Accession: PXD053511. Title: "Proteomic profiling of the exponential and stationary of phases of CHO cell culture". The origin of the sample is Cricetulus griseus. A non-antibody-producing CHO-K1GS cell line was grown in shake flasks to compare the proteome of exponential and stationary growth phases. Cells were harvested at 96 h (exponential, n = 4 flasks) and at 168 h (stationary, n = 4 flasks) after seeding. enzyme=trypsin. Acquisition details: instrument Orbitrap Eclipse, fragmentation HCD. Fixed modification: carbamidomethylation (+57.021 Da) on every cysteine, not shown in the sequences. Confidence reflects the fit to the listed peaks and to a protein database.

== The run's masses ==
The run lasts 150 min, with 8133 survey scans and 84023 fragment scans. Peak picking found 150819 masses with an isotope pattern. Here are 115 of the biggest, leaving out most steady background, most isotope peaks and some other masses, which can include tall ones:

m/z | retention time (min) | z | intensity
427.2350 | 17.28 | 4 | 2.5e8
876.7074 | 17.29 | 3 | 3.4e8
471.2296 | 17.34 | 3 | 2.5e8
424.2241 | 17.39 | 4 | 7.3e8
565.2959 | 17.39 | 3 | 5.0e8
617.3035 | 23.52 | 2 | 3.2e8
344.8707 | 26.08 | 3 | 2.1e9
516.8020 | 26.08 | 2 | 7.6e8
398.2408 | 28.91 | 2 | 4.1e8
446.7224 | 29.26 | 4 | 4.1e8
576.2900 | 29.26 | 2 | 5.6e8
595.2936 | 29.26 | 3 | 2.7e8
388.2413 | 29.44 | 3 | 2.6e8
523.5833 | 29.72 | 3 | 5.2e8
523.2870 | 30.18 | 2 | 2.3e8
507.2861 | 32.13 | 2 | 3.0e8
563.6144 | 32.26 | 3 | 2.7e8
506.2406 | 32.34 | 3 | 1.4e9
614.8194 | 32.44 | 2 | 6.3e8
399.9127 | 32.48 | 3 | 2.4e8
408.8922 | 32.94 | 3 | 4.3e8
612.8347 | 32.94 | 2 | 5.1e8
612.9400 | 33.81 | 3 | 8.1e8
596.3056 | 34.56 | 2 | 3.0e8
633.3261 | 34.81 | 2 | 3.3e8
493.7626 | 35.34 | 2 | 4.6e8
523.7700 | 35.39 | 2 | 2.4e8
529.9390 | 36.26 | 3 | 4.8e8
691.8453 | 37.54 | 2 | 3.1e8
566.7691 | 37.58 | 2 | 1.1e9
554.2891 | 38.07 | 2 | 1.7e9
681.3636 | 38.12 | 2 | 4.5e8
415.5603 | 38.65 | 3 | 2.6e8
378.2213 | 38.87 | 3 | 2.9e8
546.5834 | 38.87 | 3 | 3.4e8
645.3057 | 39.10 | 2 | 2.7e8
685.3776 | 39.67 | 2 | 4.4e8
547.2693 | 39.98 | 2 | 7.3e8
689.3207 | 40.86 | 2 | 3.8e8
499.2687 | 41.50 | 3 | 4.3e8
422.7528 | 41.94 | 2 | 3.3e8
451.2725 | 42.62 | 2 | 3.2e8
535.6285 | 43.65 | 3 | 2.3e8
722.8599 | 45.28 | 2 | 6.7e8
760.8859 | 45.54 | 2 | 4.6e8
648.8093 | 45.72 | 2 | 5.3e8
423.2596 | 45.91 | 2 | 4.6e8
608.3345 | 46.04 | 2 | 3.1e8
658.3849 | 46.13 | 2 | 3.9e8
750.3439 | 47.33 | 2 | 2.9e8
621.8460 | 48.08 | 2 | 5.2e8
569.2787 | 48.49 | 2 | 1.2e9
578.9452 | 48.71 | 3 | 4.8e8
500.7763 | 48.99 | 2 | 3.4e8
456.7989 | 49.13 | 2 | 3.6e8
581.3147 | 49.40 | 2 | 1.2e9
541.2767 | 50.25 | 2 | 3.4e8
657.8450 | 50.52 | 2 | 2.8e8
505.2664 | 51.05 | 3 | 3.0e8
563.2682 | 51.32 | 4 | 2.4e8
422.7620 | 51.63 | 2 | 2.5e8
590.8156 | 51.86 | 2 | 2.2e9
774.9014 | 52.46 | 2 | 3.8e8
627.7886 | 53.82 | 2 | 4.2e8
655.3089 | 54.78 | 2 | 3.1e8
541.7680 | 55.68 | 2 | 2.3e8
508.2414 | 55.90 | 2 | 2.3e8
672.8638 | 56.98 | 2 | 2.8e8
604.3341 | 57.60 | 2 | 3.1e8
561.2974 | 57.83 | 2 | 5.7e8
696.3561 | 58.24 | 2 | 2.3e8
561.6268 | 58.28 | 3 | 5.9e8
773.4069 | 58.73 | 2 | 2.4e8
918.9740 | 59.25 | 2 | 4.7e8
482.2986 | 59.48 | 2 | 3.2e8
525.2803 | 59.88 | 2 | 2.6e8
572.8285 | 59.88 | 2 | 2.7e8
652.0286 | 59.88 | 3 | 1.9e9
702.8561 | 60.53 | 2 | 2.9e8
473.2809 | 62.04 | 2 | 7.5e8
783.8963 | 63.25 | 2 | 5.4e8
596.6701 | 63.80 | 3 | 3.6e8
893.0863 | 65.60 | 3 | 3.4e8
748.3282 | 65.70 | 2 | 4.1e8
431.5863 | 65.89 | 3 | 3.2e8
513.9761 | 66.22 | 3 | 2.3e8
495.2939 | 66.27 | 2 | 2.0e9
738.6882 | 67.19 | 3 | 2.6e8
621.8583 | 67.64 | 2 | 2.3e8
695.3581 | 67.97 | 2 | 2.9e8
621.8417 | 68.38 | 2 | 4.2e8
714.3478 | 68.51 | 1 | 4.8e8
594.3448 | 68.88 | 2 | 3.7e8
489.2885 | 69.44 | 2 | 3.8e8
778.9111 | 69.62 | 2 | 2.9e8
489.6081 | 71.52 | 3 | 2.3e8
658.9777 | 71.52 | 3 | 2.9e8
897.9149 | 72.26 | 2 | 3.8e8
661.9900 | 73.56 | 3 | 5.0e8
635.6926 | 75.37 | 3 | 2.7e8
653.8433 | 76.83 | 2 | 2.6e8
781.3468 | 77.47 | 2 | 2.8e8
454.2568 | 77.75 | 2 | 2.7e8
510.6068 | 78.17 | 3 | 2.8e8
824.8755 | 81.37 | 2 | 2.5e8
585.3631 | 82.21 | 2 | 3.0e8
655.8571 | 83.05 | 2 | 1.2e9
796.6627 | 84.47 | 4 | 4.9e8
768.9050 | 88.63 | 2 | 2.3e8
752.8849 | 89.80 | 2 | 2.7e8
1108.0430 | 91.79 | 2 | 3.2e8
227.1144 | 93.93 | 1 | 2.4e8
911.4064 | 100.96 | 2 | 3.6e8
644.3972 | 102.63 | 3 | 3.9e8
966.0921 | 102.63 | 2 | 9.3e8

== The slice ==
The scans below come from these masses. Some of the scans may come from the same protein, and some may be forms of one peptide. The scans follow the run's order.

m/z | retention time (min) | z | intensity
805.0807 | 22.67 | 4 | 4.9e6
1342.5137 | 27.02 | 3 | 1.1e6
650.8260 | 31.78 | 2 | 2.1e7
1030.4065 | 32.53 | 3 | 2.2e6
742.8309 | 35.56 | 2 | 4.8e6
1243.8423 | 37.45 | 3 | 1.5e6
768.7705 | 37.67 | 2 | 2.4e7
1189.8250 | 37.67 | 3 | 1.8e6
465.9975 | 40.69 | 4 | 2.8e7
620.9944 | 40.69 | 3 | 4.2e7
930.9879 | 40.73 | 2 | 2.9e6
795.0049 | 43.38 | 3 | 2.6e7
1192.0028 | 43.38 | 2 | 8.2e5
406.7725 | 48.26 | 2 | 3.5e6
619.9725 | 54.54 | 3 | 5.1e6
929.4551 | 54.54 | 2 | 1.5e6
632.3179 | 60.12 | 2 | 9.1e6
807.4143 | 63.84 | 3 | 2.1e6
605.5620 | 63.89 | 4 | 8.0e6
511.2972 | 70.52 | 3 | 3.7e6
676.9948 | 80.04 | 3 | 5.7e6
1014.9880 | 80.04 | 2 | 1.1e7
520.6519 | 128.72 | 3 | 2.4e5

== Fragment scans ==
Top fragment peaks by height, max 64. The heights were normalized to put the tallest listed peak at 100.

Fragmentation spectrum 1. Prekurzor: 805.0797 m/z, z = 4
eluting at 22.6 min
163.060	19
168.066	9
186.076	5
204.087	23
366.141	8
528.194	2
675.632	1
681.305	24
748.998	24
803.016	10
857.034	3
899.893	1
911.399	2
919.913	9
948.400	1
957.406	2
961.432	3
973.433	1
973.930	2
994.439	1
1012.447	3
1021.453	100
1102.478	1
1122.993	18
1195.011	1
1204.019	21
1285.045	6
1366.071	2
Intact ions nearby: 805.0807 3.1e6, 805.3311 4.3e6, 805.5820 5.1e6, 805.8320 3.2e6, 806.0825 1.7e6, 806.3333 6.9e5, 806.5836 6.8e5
Top candidate: no confident match

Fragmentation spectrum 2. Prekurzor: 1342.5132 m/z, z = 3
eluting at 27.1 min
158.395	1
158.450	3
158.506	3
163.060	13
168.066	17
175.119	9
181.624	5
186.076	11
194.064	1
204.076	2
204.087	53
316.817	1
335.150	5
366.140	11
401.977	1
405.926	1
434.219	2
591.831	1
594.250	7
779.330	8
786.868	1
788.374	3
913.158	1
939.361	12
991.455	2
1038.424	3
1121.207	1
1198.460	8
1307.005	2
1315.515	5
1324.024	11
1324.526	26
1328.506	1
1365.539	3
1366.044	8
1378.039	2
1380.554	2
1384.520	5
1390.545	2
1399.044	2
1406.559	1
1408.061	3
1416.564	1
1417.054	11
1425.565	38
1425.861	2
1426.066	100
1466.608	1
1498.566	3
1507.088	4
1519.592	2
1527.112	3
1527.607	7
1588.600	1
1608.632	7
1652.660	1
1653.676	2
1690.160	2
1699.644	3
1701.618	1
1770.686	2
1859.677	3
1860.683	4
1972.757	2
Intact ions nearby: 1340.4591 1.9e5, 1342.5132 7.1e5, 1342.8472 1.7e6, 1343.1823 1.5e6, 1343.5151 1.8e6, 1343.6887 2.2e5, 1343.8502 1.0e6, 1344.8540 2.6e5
Top candidate: KEN(+1378.48)SSEICSNNGECVCGQCVCR (confidence 90%)
Source protein: Integrin beta (Itgb1, G3HZ55)
Annotation: {"168.066": "oxonium HexNAc-2H2O", "175.119": "y1", "186.076": "oxonium HexNAc-H2O", "204.087": "oxonium HexNAc", "335.150": "y2", "366.140": "oxonium HexHexNAc", "434.219": "y3", "594.250": "y4", "779.330": "y6", "788.374": "b7", "939.361": "y7", "1038.424": "y8", "1198.460": "y9", "1324.024": "Y0 2+", "1324.526": "Y0 2+ iso1", "1384.520": "y11", "1425.565": "Y1 2+", "1426.066": "Y1 2+ iso1", "1498.566": "y12", "1527.112": "Y2 2+", "1527.607": "Y2 2+ iso1", "1699.644": "y14", "1859.677": "y15", "1860.683": "y15 iso1", "1972.757": "y16"}

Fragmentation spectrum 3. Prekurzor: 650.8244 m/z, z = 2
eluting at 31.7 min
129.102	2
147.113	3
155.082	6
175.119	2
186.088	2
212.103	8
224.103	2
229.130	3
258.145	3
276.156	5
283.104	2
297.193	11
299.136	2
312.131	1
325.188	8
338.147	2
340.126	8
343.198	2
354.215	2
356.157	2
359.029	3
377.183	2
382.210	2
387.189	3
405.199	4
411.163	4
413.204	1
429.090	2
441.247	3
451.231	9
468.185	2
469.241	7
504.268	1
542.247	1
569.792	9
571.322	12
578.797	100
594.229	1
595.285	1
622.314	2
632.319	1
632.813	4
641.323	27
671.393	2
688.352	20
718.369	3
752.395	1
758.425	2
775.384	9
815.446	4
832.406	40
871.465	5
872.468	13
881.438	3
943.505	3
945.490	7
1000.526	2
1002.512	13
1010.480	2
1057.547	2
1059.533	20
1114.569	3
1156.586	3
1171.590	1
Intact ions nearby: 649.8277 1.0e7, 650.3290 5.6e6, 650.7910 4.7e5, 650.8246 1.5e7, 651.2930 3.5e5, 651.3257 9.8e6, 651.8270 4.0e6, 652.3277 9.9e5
Top candidate: GSPGGLGSPSVEEK (confidence 99%)
Source protein: BRI3-binding protein isoform X2 (Bri3bp, A0A8C2MN26)
Annotation: {"129.102": "y1-H2O", "147.113": "y1", "155.082": "internal PG", "212.103": "internal PGG", "224.103": "b3-H2O", "258.145": "y2-H2O", "276.156": "y2", "299.136": "b4", "325.188": "internal PGGL", "338.147": "b5-H2O", "356.157": "b5", "382.210": "internal PGGLG", "387.189": "y3-H2O", "405.199": "y3", "413.204": "internal PSVE", "441.247": "a6", "451.231": "b6-H2O", "469.241": "b6", "504.268": "y4", "542.247": "internal PSVEE", "569.792": "y12-H2O 2+", "578.797": "y12 2+", "595.285": "b8-H2O", "622.314": "y13 2+", "688.352": "y6", "775.384": "y7", "832.406": "y8", "945.490": "y9", "1002.512": "y10", "1059.533": "y11", "1156.586": "y12"}

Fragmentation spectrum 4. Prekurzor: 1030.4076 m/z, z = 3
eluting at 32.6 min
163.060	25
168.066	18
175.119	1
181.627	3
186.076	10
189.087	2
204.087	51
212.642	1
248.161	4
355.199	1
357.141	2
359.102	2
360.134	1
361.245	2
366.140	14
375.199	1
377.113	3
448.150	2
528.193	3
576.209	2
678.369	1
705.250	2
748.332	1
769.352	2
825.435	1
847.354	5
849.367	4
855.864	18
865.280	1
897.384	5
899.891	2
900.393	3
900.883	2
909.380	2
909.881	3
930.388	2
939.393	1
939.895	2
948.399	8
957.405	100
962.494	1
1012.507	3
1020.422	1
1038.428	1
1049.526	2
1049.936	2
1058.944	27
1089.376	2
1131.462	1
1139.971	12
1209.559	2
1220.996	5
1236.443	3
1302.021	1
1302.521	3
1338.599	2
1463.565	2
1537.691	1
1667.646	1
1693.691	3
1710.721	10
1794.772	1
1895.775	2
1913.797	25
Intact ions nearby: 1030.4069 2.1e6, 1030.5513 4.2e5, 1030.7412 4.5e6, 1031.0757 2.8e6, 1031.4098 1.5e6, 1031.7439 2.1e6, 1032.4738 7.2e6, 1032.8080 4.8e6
Top candidate: DTCAQECSHFN(+1378.48)LTK (confidence 90%)
Source protein: Integrin beta (Itgb1, G3HZ55)
Annotation: {"168.066": "oxonium HexNAc-2H2O", "186.076": "oxonium HexNAc-H2O", "189.087": "a2", "204.087": "oxonium HexNAc", "248.161": "y2", "359.102": "b3-H2O", "360.134": "internal CAQ", "361.245": "y3", "366.140": "oxonium HexHexNAc", "377.113": "b3", "448.150": "b4", "528.193": "oxonium Hex2HexNAc", "576.209": "b5", "705.250": "b6", "855.864": "Y0 2+", "865.280": "b7", "957.405": "Y1 2+", "1058.944": "Y2 2+", "1089.376": "b9", "1139.971": "Y3 2+", "1220.996": "Y4 2+", "1236.443": "b10", "1302.021": "Y5 2+", "1302.521": "Y5 2+ iso1", "1463.565": "b12", "1710.721": "Y0", "1913.797": "Y1"}

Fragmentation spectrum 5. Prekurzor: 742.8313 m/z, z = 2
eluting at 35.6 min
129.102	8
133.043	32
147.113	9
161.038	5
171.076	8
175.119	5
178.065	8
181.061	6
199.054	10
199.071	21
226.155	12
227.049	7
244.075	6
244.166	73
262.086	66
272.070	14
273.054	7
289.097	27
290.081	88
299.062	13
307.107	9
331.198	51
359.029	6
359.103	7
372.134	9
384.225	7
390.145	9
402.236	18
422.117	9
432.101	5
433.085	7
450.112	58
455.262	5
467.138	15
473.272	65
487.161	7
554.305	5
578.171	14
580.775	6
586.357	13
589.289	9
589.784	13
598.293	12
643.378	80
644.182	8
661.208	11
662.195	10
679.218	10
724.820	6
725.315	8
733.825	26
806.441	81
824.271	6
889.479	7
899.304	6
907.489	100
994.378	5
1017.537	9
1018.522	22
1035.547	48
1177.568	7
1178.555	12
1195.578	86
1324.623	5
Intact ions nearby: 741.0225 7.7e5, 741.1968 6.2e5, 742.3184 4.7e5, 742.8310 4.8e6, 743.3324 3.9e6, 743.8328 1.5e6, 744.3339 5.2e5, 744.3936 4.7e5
Top candidate: CECQTYGIAASPK (confidence 99%)
Source protein: Integrin beta (Itgb1, G3HZ55)
Annotation: {"129.102": "y1-H2O", "133.043": "a1", "147.113": "y1", "226.155": "y2-H2O", "244.166": "y2", "262.086": "a2", "272.070": "b2-H2O", "289.097": "internal CQ", "290.081": "b2", "331.198": "y3", "372.134": "internal CQT-H2O", "384.225": "y4-H2O", "390.145": "internal CQT", "402.236": "y4", "422.117": "a3", "432.101": "b3-H2O", "450.112": "b3", "455.262": "y5-H2O", "473.272": "y5", "578.171": "b4", "586.357": "y6", "589.289": "y11-H2O 2+", "589.784": "y11-NH3 2+", "598.293": "y11 2+", "643.378": "y7", "661.208": "b5-H2O", "662.195": "b5-NH3", "679.218": "b5", "733.825": "p-H2O 2+", "806.441": "y8", "824.271": "b6-H2O", "889.479": "y9-H2O", "899.304": "b7", "907.489": "y9", "994.378": "b8-H2O", "1017.537": "y10-H2O", "1018.522": "y10-NH3", "1035.547": "y10", "1177.568": "y11-H2O", "1178.555": "y11-NH3", "1195.578": "y11", "1324.623": "y12"}

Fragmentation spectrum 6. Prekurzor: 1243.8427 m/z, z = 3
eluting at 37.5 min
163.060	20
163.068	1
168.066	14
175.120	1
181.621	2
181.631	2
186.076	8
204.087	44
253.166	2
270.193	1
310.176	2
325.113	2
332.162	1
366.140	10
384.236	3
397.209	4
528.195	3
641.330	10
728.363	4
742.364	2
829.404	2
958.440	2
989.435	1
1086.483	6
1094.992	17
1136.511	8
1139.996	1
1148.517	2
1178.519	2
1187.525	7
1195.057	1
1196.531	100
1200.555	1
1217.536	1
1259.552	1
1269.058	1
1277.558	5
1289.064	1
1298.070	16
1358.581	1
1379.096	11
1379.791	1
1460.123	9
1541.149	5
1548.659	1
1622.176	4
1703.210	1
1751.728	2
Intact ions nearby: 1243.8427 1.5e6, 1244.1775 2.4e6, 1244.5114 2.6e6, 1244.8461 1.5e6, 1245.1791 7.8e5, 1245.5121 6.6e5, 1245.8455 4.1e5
Top candidate: LRNPCTSEQN(+1540.53)CTSPFSYK (confidence 90%)
Source protein: Integrin beta (Itgb1, G3HZ55)
Annotation: {"168.066": "oxonium HexNAc-2H2O", "186.076": "oxonium HexNAc-H2O", "204.087": "oxonium HexNAc", "253.166": "b2-NH3", "270.193": "b2", "310.176": "y2", "332.162": "internal SPF", "366.140": "oxonium HexHexNAc", "384.236": "b3", "397.209": "y3", "528.195": "oxonium Hex2HexNAc", "641.330": "b5", "728.363": "y6", "742.364": "b6", "829.404": "b7", "958.440": "b8", "989.435": "y8", "1094.992": "Y0 2+", "1196.531": "Y1 2+", "1200.555": "b10", "1298.070": "Y2 2+", "1379.096": "Y3 2+", "1460.123": "Y4 2+", "1541.149": "Y5 2+", "1548.659": "b13"}

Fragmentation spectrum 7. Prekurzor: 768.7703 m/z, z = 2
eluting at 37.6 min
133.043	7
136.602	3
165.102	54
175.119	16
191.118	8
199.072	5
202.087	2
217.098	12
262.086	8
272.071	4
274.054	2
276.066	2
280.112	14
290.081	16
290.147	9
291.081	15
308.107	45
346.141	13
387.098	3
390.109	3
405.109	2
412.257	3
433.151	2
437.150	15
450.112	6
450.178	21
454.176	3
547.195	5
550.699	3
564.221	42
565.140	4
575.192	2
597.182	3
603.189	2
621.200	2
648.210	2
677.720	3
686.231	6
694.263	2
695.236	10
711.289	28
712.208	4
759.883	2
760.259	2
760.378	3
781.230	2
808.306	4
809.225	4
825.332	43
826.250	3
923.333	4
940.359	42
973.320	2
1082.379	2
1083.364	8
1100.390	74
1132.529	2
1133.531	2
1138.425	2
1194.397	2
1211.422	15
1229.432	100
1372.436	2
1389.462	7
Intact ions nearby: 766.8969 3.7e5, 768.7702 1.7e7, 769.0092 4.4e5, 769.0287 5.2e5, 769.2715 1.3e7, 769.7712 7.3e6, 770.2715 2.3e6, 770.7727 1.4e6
Top candidate: FCECDNFNCDR (confidence 99%)
Source protein: Integrin beta (Itgb1, G3HZ55)
Annotation: {"133.043": "immonium C(cam)", "175.119": "y1", "262.086": "internal CE-CO", "272.071": "internal CE-H2O", "276.066": "internal CD", "280.112": "a2", "290.081": "internal CE", "290.147": "y2", "308.107": "b2", "387.098": "internal ECD-H2O", "390.109": "internal CDN", "405.109": "internal ECD", "433.151": "y3-NH3", "437.150": "b3", "450.112": "internal CEC", "450.178": "y3", "547.195": "y4-NH3", "550.699": "y8 2+", "564.221": "y4", "565.140": "internal CECD", "597.182": "b4", "686.231": "y10-H2O 2+", "694.263": "y5-NH3", "695.236": "y10 2+", "711.289": "y5", "712.208": "b5", "760.259": "p-NH3 2+", "808.306": "y6-NH3", "809.225": "b6-NH3", "825.332": "y6", "826.250": "b6", "923.333": "y7-NH3", "940.359": "y7", "973.320": "b7", "1082.379": "y8-H2O", "1083.364": "y8-NH3", "1100.390": "y8", "1211.422": "y9-H2O", "1229.432": "y9", "1372.436": "y10-NH3", "1389.462": "y10"}

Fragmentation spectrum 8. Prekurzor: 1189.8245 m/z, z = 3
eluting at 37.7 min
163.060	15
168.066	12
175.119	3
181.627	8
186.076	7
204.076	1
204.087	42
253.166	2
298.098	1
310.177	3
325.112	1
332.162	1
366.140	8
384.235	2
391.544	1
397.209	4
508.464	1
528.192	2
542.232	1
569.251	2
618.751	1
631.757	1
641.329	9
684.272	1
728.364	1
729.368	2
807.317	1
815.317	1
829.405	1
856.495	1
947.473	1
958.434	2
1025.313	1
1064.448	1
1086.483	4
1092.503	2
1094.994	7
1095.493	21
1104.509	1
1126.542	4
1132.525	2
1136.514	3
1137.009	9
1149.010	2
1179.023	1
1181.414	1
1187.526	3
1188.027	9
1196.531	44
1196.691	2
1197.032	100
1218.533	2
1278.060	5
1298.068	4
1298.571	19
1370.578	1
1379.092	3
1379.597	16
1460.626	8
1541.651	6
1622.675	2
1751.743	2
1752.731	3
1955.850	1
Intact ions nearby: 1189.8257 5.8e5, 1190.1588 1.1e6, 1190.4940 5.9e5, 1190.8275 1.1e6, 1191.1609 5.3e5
Top candidate: LRNPCTSEQN(+1378.48)CTSPFSYK (confidence 90%)
Source protein: Integrin beta (Itgb1, G3HZ55)
Annotation: {"168.066": "oxonium HexNAc-2H2O", "186.076": "oxonium HexNAc-H2O", "204.087": "oxonium HexNAc", "253.166": "b2-NH3", "310.177": "y2", "332.162": "internal SPF", "366.140": "oxonium HexHexNAc", "384.235": "b3", "397.209": "y3", "528.192": "oxonium Hex2HexNAc", "641.329": "b5", "728.364": "y6", "829.405": "b7", "958.434": "b8", "1086.483": "b9", "1094.994": "Y0 2+", "1196.531": "Y1 2+", "1197.032": "Y1 2+ iso1", "1298.068": "Y2 2+", "1379.092": "Y3 2+"}

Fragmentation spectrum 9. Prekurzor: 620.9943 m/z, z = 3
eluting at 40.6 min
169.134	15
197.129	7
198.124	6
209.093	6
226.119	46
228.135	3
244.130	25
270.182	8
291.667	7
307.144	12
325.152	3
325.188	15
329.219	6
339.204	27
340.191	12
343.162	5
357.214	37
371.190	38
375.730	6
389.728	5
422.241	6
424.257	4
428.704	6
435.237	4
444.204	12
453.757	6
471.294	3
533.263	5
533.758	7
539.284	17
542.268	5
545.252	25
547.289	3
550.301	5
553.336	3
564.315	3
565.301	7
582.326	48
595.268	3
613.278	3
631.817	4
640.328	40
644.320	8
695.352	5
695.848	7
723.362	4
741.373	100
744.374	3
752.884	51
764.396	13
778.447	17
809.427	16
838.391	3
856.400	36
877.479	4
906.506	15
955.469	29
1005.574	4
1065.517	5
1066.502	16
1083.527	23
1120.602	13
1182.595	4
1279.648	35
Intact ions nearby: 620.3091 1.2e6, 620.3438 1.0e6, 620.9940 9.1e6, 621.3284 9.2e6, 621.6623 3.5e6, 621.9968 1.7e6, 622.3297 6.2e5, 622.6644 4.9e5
Top candidate: DKLPQPVQVDPVTHCK (confidence 99%)
Source protein: Integrin beta (Itgb1, G3HZ55)
Annotation: {"169.134": "internal PV-CO", "197.129": "internal PV", "226.119": "b2-H2O", "228.135": "internal VQ", "244.130": "b2", "291.667": "b5 2+", "307.144": "y2", "325.188": "internal QPV", "329.219": "a3", "339.204": "b3-H2O", "340.191": "b6 2+", "343.162": "internal QVD", "357.214": "b3", "371.190": "y6 2+", "389.728": "b7 2+", "422.241": "internal PQPV", "424.257": "internal PVQV", "428.704": "y7 2+", "435.237": "internal PVTH", "444.204": "y3", "453.757": "b8 2+", "533.263": "y9-H2O 2+", "533.758": "y9-NH3 2+", "539.284": "internal PVQVD", "542.268": "y9 2+", "545.252": "y4", "550.301": "internal PQPVQ", "564.315": "b5-H2O", "565.301": "b5-NH3", "582.326": "b5", "595.268": "internal PVTHC", "631.817": "y11-NH3 2+", "640.328": "y11 2+", "644.320": "y5", "695.352": "y12-H2O 2+", "695.848": "y12-NH3 2+", "723.362": "y6-H2O", "741.373": "y6", "744.374": "y13-NH3 2+", "752.884": "y13 2+", "778.447": "b7", "809.427": "y14 2+", "838.391": "y7-H2O", "856.400": "y7", "906.506": "b8", "955.469": "y8", "1005.574": "b9", "1065.517": "y9-H2O", "1066.502": "y9-NH3", "1083.527": "y9", "1120.602": "b10", "1182.595": "y10", "1279.648": "y11"}

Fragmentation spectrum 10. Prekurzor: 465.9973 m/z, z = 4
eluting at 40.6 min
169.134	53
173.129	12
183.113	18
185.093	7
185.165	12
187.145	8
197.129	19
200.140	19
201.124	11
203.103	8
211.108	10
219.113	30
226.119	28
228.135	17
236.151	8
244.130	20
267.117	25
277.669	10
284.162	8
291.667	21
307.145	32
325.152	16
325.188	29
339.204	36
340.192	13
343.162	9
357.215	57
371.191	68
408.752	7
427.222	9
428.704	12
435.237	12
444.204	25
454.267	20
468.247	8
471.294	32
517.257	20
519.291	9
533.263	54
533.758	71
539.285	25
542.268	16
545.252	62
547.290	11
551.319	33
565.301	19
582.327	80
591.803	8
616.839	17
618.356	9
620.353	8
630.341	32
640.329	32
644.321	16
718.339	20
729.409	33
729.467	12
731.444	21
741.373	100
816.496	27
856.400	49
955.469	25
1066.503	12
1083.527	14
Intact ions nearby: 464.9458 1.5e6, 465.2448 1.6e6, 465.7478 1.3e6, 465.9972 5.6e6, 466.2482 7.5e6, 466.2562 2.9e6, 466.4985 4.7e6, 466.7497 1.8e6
Same neutral mass as scan 9, in a different charge state and at about the same time. The peaks in common include that scan's y6, y6 2+, y7, y7 2+, y8, y9, y9 2+ and y11 2+.
Top candidate: DKLPQPVQVDPVTHCK (confidence 99%)
Source protein: Integrin beta (Itgb1, G3HZ55)
Annotation: {"169.134": "internal PV-CO", "173.129": "internal VT-CO", "183.113": "internal VT-H2O", "197.129": "internal PV", "200.140": "internal VQ-CO", "201.124": "internal VT", "226.119": "b2-H2O", "228.135": "internal VQ", "244.130": "b2", "291.667": "b5 2+", "307.145": "y2", "325.188": "internal QPV", "339.204": "b3-H2O", "340.192": "b6 2+", "343.162": "internal QVD", "357.215": "b3", "371.191": "y6 2+", "427.222": "y11 3+", "428.704": "y7 2+", "435.237": "internal PVTH", "444.204": "y3", "454.267": "b4", "533.263": "y9-H2O 2+", "533.758": "y9-NH3 2+", "539.285": "internal PVQVD", "542.268": "y9 2+", "545.252": "y4", "565.301": "b5-NH3", "582.327": "b5", "591.803": "y10 2+", "640.329": "y11 2+", "644.321": "y5", "741.373": "y6", "856.400": "y7", "955.469": "y8", "1066.503": "y9-NH3", "1083.527": "y9"}

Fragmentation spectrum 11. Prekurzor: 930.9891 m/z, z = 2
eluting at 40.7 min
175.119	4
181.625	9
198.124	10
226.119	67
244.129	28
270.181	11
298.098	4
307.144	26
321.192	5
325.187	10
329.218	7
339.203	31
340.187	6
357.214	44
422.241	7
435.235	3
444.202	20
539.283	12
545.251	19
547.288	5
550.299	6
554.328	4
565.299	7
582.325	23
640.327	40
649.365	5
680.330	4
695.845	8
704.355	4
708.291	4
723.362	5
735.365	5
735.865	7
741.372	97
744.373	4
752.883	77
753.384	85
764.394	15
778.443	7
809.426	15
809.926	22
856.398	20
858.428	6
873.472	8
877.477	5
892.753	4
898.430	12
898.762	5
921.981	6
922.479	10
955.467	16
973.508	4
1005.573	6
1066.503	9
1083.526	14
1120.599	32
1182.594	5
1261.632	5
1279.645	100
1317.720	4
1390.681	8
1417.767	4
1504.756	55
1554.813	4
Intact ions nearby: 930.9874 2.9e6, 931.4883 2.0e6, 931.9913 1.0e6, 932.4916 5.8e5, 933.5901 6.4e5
The same neutral mass as scan 9, in a different charge state and at about the same time. Shared peaks include scan 9's y7, y8, y9, y10, y11, y11 2+, y13 2+ and y14 2+.
Top candidate: DKLPQPVQVDPVTHCK (confidence 99%)
Source protein: Integrin beta (Itgb1, G3HZ55)
Annotation: {"226.119": "b2-H2O", "244.129": "b2", "298.098": "internal HC", "307.144": "y2", "325.187": "internal QPV", "329.218": "a3", "339.203": "b3-H2O", "340.187": "b3-NH3", "357.214": "b3", "422.241": "internal PQPV", "435.235": "internal PVTH", "444.202": "y3", "539.283": "internal PVQVD", "545.251": "y4", "550.299": "internal PQPVQ", "554.328": "a5", "565.299": "b5-NH3", "582.325": "b5", "640.327": "y11 2+", "649.365": "internal PQPVQV", "695.845": "y12-NH3 2+", "704.355": "y12 2+", "723.362": "y6-H2O", "741.372": "y6", "744.373": "y13-NH3 2+", "752.883": "y13 2+", "753.384": "y13 2+ iso1", "778.443": "b7", "809.426": "y14 2+", "809.926": "y14 2+ iso1", "856.398": "y7", "873.472": "y15 2+", "921.981": "p-H2O 2+", "922.479": "p-NH3 2+", "955.467": "y8", "1005.573": "b9", "1066.503": "y9-NH3", "1083.526": "y9", "1120.599": "b10", "1182.594": "y10", "1261.632": "y11-H2O", "1279.645": "y11", "1390.681": "y12-NH3", "1417.767": "b13", "1504.756": "y13"}

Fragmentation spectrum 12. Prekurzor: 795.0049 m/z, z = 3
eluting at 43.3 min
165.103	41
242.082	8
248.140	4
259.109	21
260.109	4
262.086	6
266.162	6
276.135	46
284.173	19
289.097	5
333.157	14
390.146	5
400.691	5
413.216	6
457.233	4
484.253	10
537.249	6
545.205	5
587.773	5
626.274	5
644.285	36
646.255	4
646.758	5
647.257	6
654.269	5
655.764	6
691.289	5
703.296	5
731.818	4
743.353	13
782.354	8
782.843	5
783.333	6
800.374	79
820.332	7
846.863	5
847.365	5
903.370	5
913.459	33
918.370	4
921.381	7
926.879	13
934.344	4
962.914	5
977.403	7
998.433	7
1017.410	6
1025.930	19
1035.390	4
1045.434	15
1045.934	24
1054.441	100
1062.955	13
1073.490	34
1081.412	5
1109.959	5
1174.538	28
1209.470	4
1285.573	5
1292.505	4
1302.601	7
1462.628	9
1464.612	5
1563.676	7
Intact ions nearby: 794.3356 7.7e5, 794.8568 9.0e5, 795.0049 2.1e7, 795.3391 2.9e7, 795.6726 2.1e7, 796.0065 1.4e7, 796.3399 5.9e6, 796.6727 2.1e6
Top candidate: FQGPTCETCQTCLGVCAEHK (confidence 99%)
Source protein: Integrin beta (Itgb1, G3HZ55)
Annotation: {"248.140": "a2", "259.109": "b2-NH3", "260.109": "internal VC", "262.086": "internal TC", "266.162": "y2-H2O", "276.135": "b2", "284.173": "y2", "289.097": "internal CQ", "333.157": "b3", "390.146": "internal TCQ", "400.691": "y7 2+", "413.216": "y3", "457.233": "y8 2+", "484.253": "y4", "537.249": "y9 2+", "587.773": "y10 2+", "626.274": "y5-H2O", "644.285": "y5", "691.289": "b6", "703.296": "y18 3+", "731.818": "y12 2+", "743.353": "y6", "800.374": "y7", "820.332": "b7", "846.863": "y14 2+", "847.365": "y14 2+ iso1", "903.370": "b8-H2O", "913.459": "y8", "918.370": "y15-NH3 2+", "921.381": "b8", "926.879": "y15 2+", "977.403": "y16 2+", "1017.410": "y17-NH3 2+", "1025.930": "y17 2+", "1045.434": "y18-H2O 2+", "1045.934": "y18-NH3 2+", "1054.441": "y18 2+", "1073.490": "y9", "1081.412": "b9", "1174.538": "y10", "1209.470": "b10", "1285.573": "y11-NH3", "1292.505": "b11-H2O", "1302.601": "y11", "1462.628": "y12", "1563.676": "y13"}

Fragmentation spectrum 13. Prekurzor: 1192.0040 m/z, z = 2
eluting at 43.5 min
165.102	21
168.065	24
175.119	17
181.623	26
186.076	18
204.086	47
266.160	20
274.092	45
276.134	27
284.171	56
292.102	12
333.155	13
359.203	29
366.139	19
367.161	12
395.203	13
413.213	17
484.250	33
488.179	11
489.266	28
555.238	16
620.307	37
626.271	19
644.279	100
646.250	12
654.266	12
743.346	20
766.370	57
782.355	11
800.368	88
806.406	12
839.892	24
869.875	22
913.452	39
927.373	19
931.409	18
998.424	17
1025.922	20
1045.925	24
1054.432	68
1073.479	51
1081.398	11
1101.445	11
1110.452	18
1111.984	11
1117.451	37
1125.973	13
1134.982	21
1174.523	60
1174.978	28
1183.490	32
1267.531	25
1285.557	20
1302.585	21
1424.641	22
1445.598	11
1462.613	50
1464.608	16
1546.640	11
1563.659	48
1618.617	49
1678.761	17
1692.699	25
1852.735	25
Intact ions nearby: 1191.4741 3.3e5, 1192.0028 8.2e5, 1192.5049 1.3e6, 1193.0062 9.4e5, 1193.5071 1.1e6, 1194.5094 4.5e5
Same neutral mass as scan 12, in a different charge state and at about the same time. Recurring here: scan 12's y8, y9, y10, y11, y12, y13, y17 2+ and y18 2+.
Top candidate: FQGPTCETCQTCLGVCAEHK (confidence 99%)
Source protein: Integrin beta (Itgb1, G3HZ55)
Annotation: {"266.160": "y2-H2O", "276.134": "b2", "284.171": "y2", "333.155": "b3", "395.203": "y3-H2O", "413.213": "y3", "484.250": "y4", "488.179": "internal PTCE", "626.271": "y5-H2O", "644.279": "y5", "743.346": "y6", "800.368": "y7", "913.452": "y8", "1025.922": "y17 2+", "1045.925": "y18-NH3 2+", "1054.432": "y18 2+", "1073.479": "y9", "1081.398": "b9", "1174.523": "y10", "1183.490": "p-NH3 2+", "1285.557": "y11-NH3", "1302.585": "y11", "1445.598": "y12-NH3", "1462.613": "y12", "1546.640": "y13-NH3", "1563.659": "y13", "1692.699": "y14", "1852.735": "y15"}

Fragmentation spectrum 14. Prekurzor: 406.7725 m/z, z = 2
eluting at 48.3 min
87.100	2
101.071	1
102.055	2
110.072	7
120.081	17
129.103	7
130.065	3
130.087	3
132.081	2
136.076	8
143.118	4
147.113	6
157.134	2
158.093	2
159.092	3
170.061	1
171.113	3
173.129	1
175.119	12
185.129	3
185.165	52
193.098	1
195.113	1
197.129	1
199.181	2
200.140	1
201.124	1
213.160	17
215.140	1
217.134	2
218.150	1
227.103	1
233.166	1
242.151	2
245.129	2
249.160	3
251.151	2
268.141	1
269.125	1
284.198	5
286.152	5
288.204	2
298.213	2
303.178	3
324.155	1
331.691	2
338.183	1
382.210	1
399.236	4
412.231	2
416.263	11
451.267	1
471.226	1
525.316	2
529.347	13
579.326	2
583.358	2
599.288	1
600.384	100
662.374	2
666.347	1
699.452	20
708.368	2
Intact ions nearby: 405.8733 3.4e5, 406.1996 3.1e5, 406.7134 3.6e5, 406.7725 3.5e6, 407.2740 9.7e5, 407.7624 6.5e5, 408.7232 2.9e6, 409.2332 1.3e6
Top candidate: IVALLQR (confidence 99%)
Source protein: Proteasome activator complex subunit 1 (Psme1, A0A3L7GR72)
Annotation: {"101.071": "immonium Q", "143.118": "internal VA-CO", "157.134": "internal AL-CO", "158.093": "y1-NH3", "171.113": "internal VA", "175.119": "y1", "185.129": "internal AL", "185.165": "a2", "213.160": "b2", "242.151": "internal LQ", "284.198": "b3", "286.152": "y2-NH3", "298.213": "internal ALL", "303.178": "y2", "399.236": "y3-NH3", "416.263": "y3", "529.347": "y4", "583.358": "y5-NH3", "600.384": "y5", "699.452": "y6"}

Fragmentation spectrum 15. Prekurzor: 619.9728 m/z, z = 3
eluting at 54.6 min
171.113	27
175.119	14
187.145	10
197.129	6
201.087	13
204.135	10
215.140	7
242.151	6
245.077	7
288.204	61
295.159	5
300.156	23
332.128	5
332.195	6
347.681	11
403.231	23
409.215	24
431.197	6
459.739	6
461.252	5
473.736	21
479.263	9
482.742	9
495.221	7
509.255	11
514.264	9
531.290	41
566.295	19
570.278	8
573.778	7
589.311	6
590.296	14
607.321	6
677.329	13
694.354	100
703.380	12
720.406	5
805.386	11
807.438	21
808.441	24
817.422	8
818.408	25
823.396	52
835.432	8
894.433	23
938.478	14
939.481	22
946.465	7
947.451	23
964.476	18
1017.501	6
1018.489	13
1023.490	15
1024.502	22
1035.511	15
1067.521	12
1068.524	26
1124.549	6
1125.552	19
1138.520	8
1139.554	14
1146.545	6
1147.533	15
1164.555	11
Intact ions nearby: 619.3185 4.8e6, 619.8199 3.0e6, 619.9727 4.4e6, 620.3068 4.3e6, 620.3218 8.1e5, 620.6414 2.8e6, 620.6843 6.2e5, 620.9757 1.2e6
Top candidate: QLVHELDEAEYQDIR (confidence 99%)
Source protein: Proteasome activator complex subunit 1 (Psme1, A0A3L7GR72)
Annotation: {"175.119": "y1", "201.087": "internal EA", "242.151": "b2", "245.077": "internal DE", "288.204": "y2", "295.159": "b5-H2O 2+", "347.681": "y5 2+", "403.231": "y3", "409.215": "b7-H2O 2+", "461.252": "b4-NH3", "473.736": "b8-H2O 2+", "482.742": "b8 2+", "495.221": "internal HELD", "509.255": "b9-H2O 2+", "514.264": "y4-NH3", "531.290": "y4", "573.778": "b10-H2O 2+", "589.311": "b5-H2O", "590.296": "b5-NH3", "607.321": "b5", "677.329": "y5-NH3", "694.354": "y5", "703.380": "b6-NH3", "720.406": "b6", "805.386": "y6-H2O", "817.422": "b7-H2O", "818.408": "b7-NH3", "823.396": "y6", "835.432": "b7", "894.433": "y7", "946.465": "b8-H2O", "947.451": "b8-NH3", "964.476": "b8", "1017.501": "b9-H2O", "1018.489": "b9-NH3", "1035.511": "b9", "1146.545": "b10-H2O", "1147.533": "b10-NH3", "1164.555": "b10"}
Likely also present: VAEMLQSFQGK, charge 2, m/z 619.32; its peaks: b2 171.113, y2 204.135, b3 300.156, y3 332.195, b4 431.197, y4 479.263, y5 566.295, y7 807.438, y8 938.478, y9 1067.521

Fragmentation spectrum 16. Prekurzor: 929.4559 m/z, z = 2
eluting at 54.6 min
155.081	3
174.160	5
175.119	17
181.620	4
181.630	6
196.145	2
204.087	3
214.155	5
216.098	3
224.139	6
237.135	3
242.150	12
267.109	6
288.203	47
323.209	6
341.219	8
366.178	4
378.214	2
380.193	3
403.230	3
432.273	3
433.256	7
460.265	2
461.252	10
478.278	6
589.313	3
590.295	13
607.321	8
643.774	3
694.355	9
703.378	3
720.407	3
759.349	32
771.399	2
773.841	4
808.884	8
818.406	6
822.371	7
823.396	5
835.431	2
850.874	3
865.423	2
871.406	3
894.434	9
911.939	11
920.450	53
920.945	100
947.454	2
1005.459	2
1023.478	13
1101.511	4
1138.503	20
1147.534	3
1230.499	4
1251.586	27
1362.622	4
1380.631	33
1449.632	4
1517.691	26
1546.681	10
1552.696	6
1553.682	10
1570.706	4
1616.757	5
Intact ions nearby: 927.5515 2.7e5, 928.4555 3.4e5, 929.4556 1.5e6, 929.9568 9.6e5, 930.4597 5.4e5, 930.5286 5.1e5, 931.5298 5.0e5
Same neutral mass as scan 15, at another charge and at about the same time. The peaks in common include that scan's b6, b7, y1, y2, y3, y5, y6 and y7.
Top candidate: QLVHELDEAEYQDIR (confidence 99%)
Source protein: Proteasome activator complex subunit 1 (Psme1, A0A3L7GR72)
Annotation: {"175.119": "y1", "214.155": "a2", "224.139": "b2-H2O", "237.135": "internal VH", "242.150": "b2", "267.109": "internal HE", "288.203": "y2", "323.209": "b3-H2O", "341.219": "b3", "366.178": "internal VHE", "380.193": "internal HEL", "403.230": "y3", "460.265": "b4-H2O", "461.252": "b4-NH3", "478.278": "b4", "589.313": "b5-H2O", "590.295": "b5-NH3", "607.321": "b5", "694.355": "y5", "703.378": "b6-NH3", "720.407": "b6", "759.349": "y12 2+", "808.884": "y13 2+", "818.406": "b7-NH3", "823.396": "y6", "835.431": "b7", "865.423": "y14 2+", "894.434": "y7", "920.450": "p-H2O 2+", "920.945": "p-NH3 2+", "947.454": "b8-NH3", "1005.459": "y8-H2O", "1023.478": "y8", "1138.503": "y9", "1147.534": "b10-NH3", "1251.586": "y10", "1362.622": "y11-H2O", "1380.631": "y11", "1517.691": "y12", "1552.696": "b13-H2O", "1553.682": "b13-NH3", "1570.706": "b13", "1616.757": "y13"}

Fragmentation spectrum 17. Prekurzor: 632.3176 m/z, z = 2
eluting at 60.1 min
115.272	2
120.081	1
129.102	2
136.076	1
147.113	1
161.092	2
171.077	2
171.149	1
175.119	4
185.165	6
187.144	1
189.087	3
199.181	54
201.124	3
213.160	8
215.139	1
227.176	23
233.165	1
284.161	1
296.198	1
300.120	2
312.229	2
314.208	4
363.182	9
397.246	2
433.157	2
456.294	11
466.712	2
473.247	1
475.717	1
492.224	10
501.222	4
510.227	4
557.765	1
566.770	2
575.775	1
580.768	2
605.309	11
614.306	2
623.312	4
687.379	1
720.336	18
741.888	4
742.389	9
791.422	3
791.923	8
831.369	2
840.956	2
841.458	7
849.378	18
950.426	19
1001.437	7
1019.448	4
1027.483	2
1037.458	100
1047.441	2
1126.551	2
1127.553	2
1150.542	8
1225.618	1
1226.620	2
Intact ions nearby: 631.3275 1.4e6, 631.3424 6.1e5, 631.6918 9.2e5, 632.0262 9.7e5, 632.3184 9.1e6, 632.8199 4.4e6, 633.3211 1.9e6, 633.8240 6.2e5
Top candidate: LLSTEDIEGMR (confidence 99%)
Source protein: Methionine aminopeptidase (Metap1, A0A8C2LI40)
Annotation: {"161.092": "internal ST-CO", "171.077": "internal ST-H2O", "175.119": "y1", "189.087": "internal ST", "199.181": "a2", "201.124": "internal LS", "227.176": "b2", "296.198": "b3-H2O", "314.208": "b3", "363.182": "y3", "397.246": "b4-H2O", "433.157": "internal STED", "466.712": "y8-H2O 2+", "475.717": "y8 2+", "492.224": "y4", "510.227": "y9-H2O 2+", "566.770": "y10-H2O 2+", "575.775": "y10 2+", "605.309": "y5", "623.312": "p-H2O 2+", "720.336": "y6", "831.369": "y7-H2O", "849.378": "y7", "950.426": "y8", "1019.448": "y9-H2O", "1037.458": "y9", "1150.542": "y10"}

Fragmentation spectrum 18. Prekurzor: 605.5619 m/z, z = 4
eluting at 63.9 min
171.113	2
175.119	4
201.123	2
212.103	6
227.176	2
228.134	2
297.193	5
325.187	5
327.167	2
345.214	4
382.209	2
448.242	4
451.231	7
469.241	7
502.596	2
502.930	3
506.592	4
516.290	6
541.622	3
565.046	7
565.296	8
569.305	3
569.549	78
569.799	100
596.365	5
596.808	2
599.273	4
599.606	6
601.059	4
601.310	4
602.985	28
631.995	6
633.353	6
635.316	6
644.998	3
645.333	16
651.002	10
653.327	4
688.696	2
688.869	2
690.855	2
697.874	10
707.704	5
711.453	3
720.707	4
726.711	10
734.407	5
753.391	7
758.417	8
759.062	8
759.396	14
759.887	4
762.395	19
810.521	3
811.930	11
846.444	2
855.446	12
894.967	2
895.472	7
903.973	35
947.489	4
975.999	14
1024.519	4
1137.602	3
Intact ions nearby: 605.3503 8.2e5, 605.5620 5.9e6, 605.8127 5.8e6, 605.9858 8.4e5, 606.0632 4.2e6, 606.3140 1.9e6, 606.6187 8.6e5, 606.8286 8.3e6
Top candidate: GSPGGLGSPSVEEKLEHLENQVR (confidence 99%)
Source protein: BRI3-binding protein isoform X2 (Bri3bp, A0A8C2MN26)
Annotation: {"171.113": "internal GL", "175.119": "y1", "212.103": "internal PGG", "228.134": "internal QV", "325.187": "internal PGGL", "382.209": "internal PGGLG", "448.242": "y7 2+", "451.231": "b6-H2O", "469.241": "b6", "516.290": "y4", "541.622": "y13 3+", "569.305": "y9 2+", "569.549": "y21 4+", "569.799": "y21 4+ iso1", "601.059": "p-H2O 4+", "601.310": "p-NH3 4+", "602.985": "y15 3+", "631.995": "y16 3+", "633.353": "y10 2+", "635.316": "b19 3+", "645.333": "y5", "651.002": "y17 3+", "688.696": "y18 3+", "688.869": "y11-H2O 2+", "697.874": "y11 2+", "707.704": "y19 3+", "726.711": "y20 3+", "753.391": "y12-H2O 2+", "758.417": "y6", "759.062": "y21 3+", "759.396": "y21 3+ iso1", "762.395": "y12 2+", "811.930": "y13 2+", "846.444": "y14-H2O 2+", "855.446": "y14 2+", "894.967": "y15-H2O 2+", "895.472": "y7", "903.973": "y15 2+", "947.489": "y16 2+", "975.999": "y17 2+", "1024.519": "y8", "1137.602": "y9"}

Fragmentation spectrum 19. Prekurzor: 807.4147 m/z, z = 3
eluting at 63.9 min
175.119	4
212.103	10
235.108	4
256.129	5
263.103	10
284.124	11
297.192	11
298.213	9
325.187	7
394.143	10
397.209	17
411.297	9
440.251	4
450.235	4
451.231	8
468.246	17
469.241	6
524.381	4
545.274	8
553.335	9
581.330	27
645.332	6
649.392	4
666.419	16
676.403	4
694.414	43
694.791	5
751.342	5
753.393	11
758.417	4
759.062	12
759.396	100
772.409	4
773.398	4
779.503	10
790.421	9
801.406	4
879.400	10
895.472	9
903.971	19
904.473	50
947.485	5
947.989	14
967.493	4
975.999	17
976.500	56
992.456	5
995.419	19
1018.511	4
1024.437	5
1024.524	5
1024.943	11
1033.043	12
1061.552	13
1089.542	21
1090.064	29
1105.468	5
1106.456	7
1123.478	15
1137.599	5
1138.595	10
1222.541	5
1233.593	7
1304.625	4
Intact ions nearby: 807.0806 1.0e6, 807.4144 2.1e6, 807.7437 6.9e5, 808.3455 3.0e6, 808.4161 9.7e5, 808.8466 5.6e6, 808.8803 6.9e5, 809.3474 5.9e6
Top candidate: GSPGGLGSPSVEEKLEHLENQVR isolated at M+1 (confidence 90%)
Source protein: BRI3-binding protein isoform X2 (Bri3bp, A0A8C2MN26)
Annotation: {"175.119": "y1", "451.231": "b6-H2O", "469.241": "b6", "645.332": "y5", "753.393": "y12-H2O 2+", "758.417": "y6", "759.062": "y21 3+", "759.396": "y21 3+ iso1", "801.406": "p-NH3 3+", "895.472": "y7", "903.971": "y15 2+", "904.473": "y15 2+ iso1", "947.485": "y16 2+", "947.989": "y16 2+ iso1", "967.493": "y17-NH3 2+", "975.999": "y17 2+", "976.500": "y17 2+ iso1", "1024.524": "y8", "1137.599": "y9", "1138.595": "y9 iso1"}

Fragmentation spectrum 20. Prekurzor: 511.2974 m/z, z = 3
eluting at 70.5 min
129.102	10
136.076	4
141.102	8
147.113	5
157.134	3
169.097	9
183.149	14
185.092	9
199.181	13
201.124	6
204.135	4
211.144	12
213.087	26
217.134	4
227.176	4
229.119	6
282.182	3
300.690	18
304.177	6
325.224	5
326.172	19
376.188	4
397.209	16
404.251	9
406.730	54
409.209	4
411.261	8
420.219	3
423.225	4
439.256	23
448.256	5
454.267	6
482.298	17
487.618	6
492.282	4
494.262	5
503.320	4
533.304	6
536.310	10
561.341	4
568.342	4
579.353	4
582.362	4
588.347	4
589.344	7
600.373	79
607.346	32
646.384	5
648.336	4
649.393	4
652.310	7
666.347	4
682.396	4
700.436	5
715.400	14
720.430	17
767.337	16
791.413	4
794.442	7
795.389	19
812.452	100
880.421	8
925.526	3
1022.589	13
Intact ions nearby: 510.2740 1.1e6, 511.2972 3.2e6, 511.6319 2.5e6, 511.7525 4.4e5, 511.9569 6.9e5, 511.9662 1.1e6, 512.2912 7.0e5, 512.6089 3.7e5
Top candidate: APLDIPIPDPVKEK (confidence 99%)
Source protein: Proteasome activator complex subunit 1 (Psme1, A0A3L7GR72)
Annotation: {"129.102": "y1-H2O", "141.102": "a2", "147.113": "y1", "169.097": "b2", "183.149": "internal PL-CO", "185.092": "internal PD-CO", "201.124": "internal LD-CO", "211.144": "internal PL", "213.087": "internal PD", "229.119": "internal LD", "282.182": "b3", "300.690": "y5 2+", "325.224": "internal PVK", "326.172": "internal PLD", "397.209": "b4", "404.251": "y3", "406.730": "y7 2+", "409.209": "internal PDPV", "423.225": "internal PIPD", "439.256": "internal PLDI", "454.267": "y8-H2O 2+", "487.618": "y13 3+", "492.282": "b5-H2O", "503.320": "y4", "536.310": "internal PLDIP", "568.342": "y10 2+", "579.353": "a6", "582.362": "y5-H2O", "600.373": "y5", "607.346": "b6", "649.393": "internal PLDIPI", "666.347": "internal PDPVKE", "682.396": "y12 2+", "715.400": "y6", "720.430": "b7", "794.442": "y7-H2O", "812.452": "y7", "1022.589": "y9"}

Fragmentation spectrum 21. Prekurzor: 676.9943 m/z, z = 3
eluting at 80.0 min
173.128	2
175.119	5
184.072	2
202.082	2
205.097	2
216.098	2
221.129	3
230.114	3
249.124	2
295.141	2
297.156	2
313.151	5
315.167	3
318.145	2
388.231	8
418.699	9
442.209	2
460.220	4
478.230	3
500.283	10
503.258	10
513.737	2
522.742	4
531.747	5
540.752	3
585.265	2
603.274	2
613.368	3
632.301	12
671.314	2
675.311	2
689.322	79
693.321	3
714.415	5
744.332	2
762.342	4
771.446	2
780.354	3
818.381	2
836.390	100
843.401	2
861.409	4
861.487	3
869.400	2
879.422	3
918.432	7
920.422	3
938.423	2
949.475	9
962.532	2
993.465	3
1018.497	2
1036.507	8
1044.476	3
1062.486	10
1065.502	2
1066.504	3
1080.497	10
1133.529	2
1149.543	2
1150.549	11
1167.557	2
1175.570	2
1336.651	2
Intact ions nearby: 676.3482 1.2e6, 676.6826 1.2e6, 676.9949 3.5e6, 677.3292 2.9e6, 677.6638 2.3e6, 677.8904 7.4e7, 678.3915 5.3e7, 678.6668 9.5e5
Top candidate: AASTFSQSVNSLFGEDNVR (confidence 99%)
Source protein: BRI3-binding protein isoform X2 (Bri3bp, A0A8C2MN26)
Annotation: {"175.119": "y1", "184.072": "internal NS-H2O", "202.082": "internal NS", "205.097": "internal FG", "216.098": "internal SQ", "221.129": "internal TF-CO", "230.114": "b3", "249.124": "internal TF", "297.156": "internal QSV-H2O", "313.151": "b4-H2O", "315.167": "internal QSV", "388.231": "y3", "418.699": "y7 2+", "460.220": "b5-H2O", "478.230": "b5", "503.258": "y4", "632.301": "y5", "671.314": "p-NH3 3+", "675.311": "b7-H2O", "689.322": "y6", "693.321": "b7", "762.342": "b8-H2O", "780.354": "b8", "818.381": "y7-H2O", "836.390": "y7", "861.409": "b9-H2O", "879.422": "b9", "949.475": "y8", "993.465": "b10", "1018.497": "y9-H2O", "1036.507": "y9", "1062.486": "b11-H2O", "1080.497": "b11", "1133.529": "y10-NH3", "1150.549": "y10", "1175.570": "b12-H2O", "1336.651": "y12"}

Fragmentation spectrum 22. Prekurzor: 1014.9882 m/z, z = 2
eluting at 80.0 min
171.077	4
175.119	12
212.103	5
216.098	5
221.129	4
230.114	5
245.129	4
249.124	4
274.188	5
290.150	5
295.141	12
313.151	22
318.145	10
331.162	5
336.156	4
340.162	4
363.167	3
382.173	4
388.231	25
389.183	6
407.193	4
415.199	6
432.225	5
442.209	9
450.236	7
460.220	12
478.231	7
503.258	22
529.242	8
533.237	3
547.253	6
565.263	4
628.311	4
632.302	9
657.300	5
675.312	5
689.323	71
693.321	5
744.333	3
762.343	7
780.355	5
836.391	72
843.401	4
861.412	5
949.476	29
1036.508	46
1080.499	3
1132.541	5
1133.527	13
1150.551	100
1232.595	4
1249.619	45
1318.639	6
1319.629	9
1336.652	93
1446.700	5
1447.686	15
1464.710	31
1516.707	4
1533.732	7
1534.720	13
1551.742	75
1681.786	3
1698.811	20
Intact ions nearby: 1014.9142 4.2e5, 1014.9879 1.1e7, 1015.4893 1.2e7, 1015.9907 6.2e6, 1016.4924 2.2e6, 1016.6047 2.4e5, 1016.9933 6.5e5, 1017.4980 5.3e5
Same neutral mass as scan 21, in a different charge state and at about the same time. Shared peaks include scan 21's y4, y5, y6, y7, y8, y9, y10 and y12.
Top candidate: AASTFSQSVNSLFGEDNVR (confidence 99%)
Source protein: BRI3-binding protein isoform X2 (Bri3bp, A0A8C2MN26)
Annotation: {"175.119": "y1", "212.103": "b3-H2O", "216.098": "internal SQ", "221.129": "internal TF-CO", "230.114": "b3", "249.124": "internal TF", "274.188": "y2", "313.151": "b4-H2O", "318.145": "internal STF-H2O", "331.162": "b4", "336.156": "internal STF", "363.167": "internal FSQ", "388.231": "y3", "407.193": "internal ASTF", "450.236": "a5", "460.220": "b5-H2O", "478.231": "b5", "503.258": "y4", "547.253": "b6-H2O", "565.263": "b6", "632.302": "y5", "675.312": "b7-H2O", "689.323": "y6", "693.321": "b7", "762.343": "b8-H2O", "780.355": "b8", "836.391": "y7", "861.412": "b9-H2O", "949.476": "y8", "1036.508": "y9", "1080.499": "b11", "1132.541": "y10-H2O", "1133.527": "y10-NH3", "1150.551": "y10", "1232.595": "y11-NH3", "1249.619": "y11", "1318.639": "y12-H2O", "1319.629": "y12-NH3", "1336.652": "y12", "1446.700": "y13-H2O", "1447.686": "y13-NH3", "1464.710": "y13", "1533.732": "y14-H2O", "1534.720": "y14-NH3", "1551.742": "y14", "1681.786": "y15-NH3", "1698.811": "y15"}

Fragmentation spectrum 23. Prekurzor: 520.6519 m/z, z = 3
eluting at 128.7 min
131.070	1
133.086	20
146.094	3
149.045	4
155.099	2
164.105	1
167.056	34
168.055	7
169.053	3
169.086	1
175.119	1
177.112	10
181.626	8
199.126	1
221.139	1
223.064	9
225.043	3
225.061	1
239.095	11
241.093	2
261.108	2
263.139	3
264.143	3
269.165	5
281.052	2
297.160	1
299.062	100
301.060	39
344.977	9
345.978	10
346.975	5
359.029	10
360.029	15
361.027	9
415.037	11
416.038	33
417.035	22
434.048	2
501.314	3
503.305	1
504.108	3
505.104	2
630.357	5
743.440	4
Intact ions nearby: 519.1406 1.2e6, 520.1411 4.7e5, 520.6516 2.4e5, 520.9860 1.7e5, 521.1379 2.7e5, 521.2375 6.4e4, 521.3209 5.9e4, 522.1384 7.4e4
Top candidate: unknown

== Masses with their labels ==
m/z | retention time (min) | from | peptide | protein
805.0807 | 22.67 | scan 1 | unlabelled | -
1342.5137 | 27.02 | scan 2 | KEN(+1378.48)SSEICSNNGECVCGQCVCR | Itgb1
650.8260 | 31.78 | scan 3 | GSPGGLGSPSVEEK | Bri3bp
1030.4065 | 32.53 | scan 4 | DTCAQECSHFN(+1378.48)LTK | Itgb1
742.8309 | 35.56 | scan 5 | CECQTYGIAASPK | Itgb1
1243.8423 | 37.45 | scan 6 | LRNPCTSEQN(+1540.53)CTSPFSYK | Itgb1
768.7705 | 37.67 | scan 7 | FCECDNFNCDR | Itgb1
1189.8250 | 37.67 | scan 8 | LRNPCTSEQN(+1378.48)CTSPFSYK | Itgb1
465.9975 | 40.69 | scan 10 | DKLPQPVQVDPVTHCK | Itgb1
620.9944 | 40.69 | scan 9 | DKLPQPVQVDPVTHCK | Itgb1
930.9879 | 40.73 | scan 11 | DKLPQPVQVDPVTHCK | Itgb1
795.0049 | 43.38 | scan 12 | FQGPTCETCQTCLGVCAEHK | Itgb1
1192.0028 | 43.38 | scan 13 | FQGPTCETCQTCLGVCAEHK | Itgb1
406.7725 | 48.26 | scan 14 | IVALLQR | Psme1
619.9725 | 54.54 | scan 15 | QLVHELDEAEYQDIR | Psme1
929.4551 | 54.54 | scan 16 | QLVHELDEAEYQDIR | Psme1
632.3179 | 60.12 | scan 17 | LLSTEDIEGMR | Metap1
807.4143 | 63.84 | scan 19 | GSPGGLGSPSVEEKLEHLENQVR isolated at M+1 | Bri3bp
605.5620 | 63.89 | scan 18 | GSPGGLGSPSVEEKLEHLENQVR | Bri3bp
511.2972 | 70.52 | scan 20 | APLDIPIPDPVKEK | Psme1
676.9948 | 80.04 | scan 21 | AASTFSQSVNSLFGEDNVR | Bri3bp
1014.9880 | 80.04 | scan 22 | AASTFSQSVNSLFGEDNVR | Bri3bp
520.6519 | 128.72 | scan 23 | unlabelled | -

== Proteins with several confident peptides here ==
- Scans 2, 4, 5, 6, 7, 8, 9, 10, 11, 12 and 13: 7 peptides of Integrin beta (Itgb1, G3HZ55). These scans cover residues 203-220, 464-476, 518-539, 552-562, 625-644, 659-672 and 677-692 of its 798 residues.
- Scans 3, 18, 19, 21 and 22: 3 peptides of BRI3-binding protein isoform X2 (Bri3bp, A0A8C2MN26). These scans cover residues 51-69 and 208-230 of its 249 residues.
- Scans 14, 15, 16 and 20: 3 peptides of Proteasome activator complex subunit 1 (Psme1, A0A3L7GR72). These scans cover residues 59-72, 110-116 and 199-213 of its 249 residues.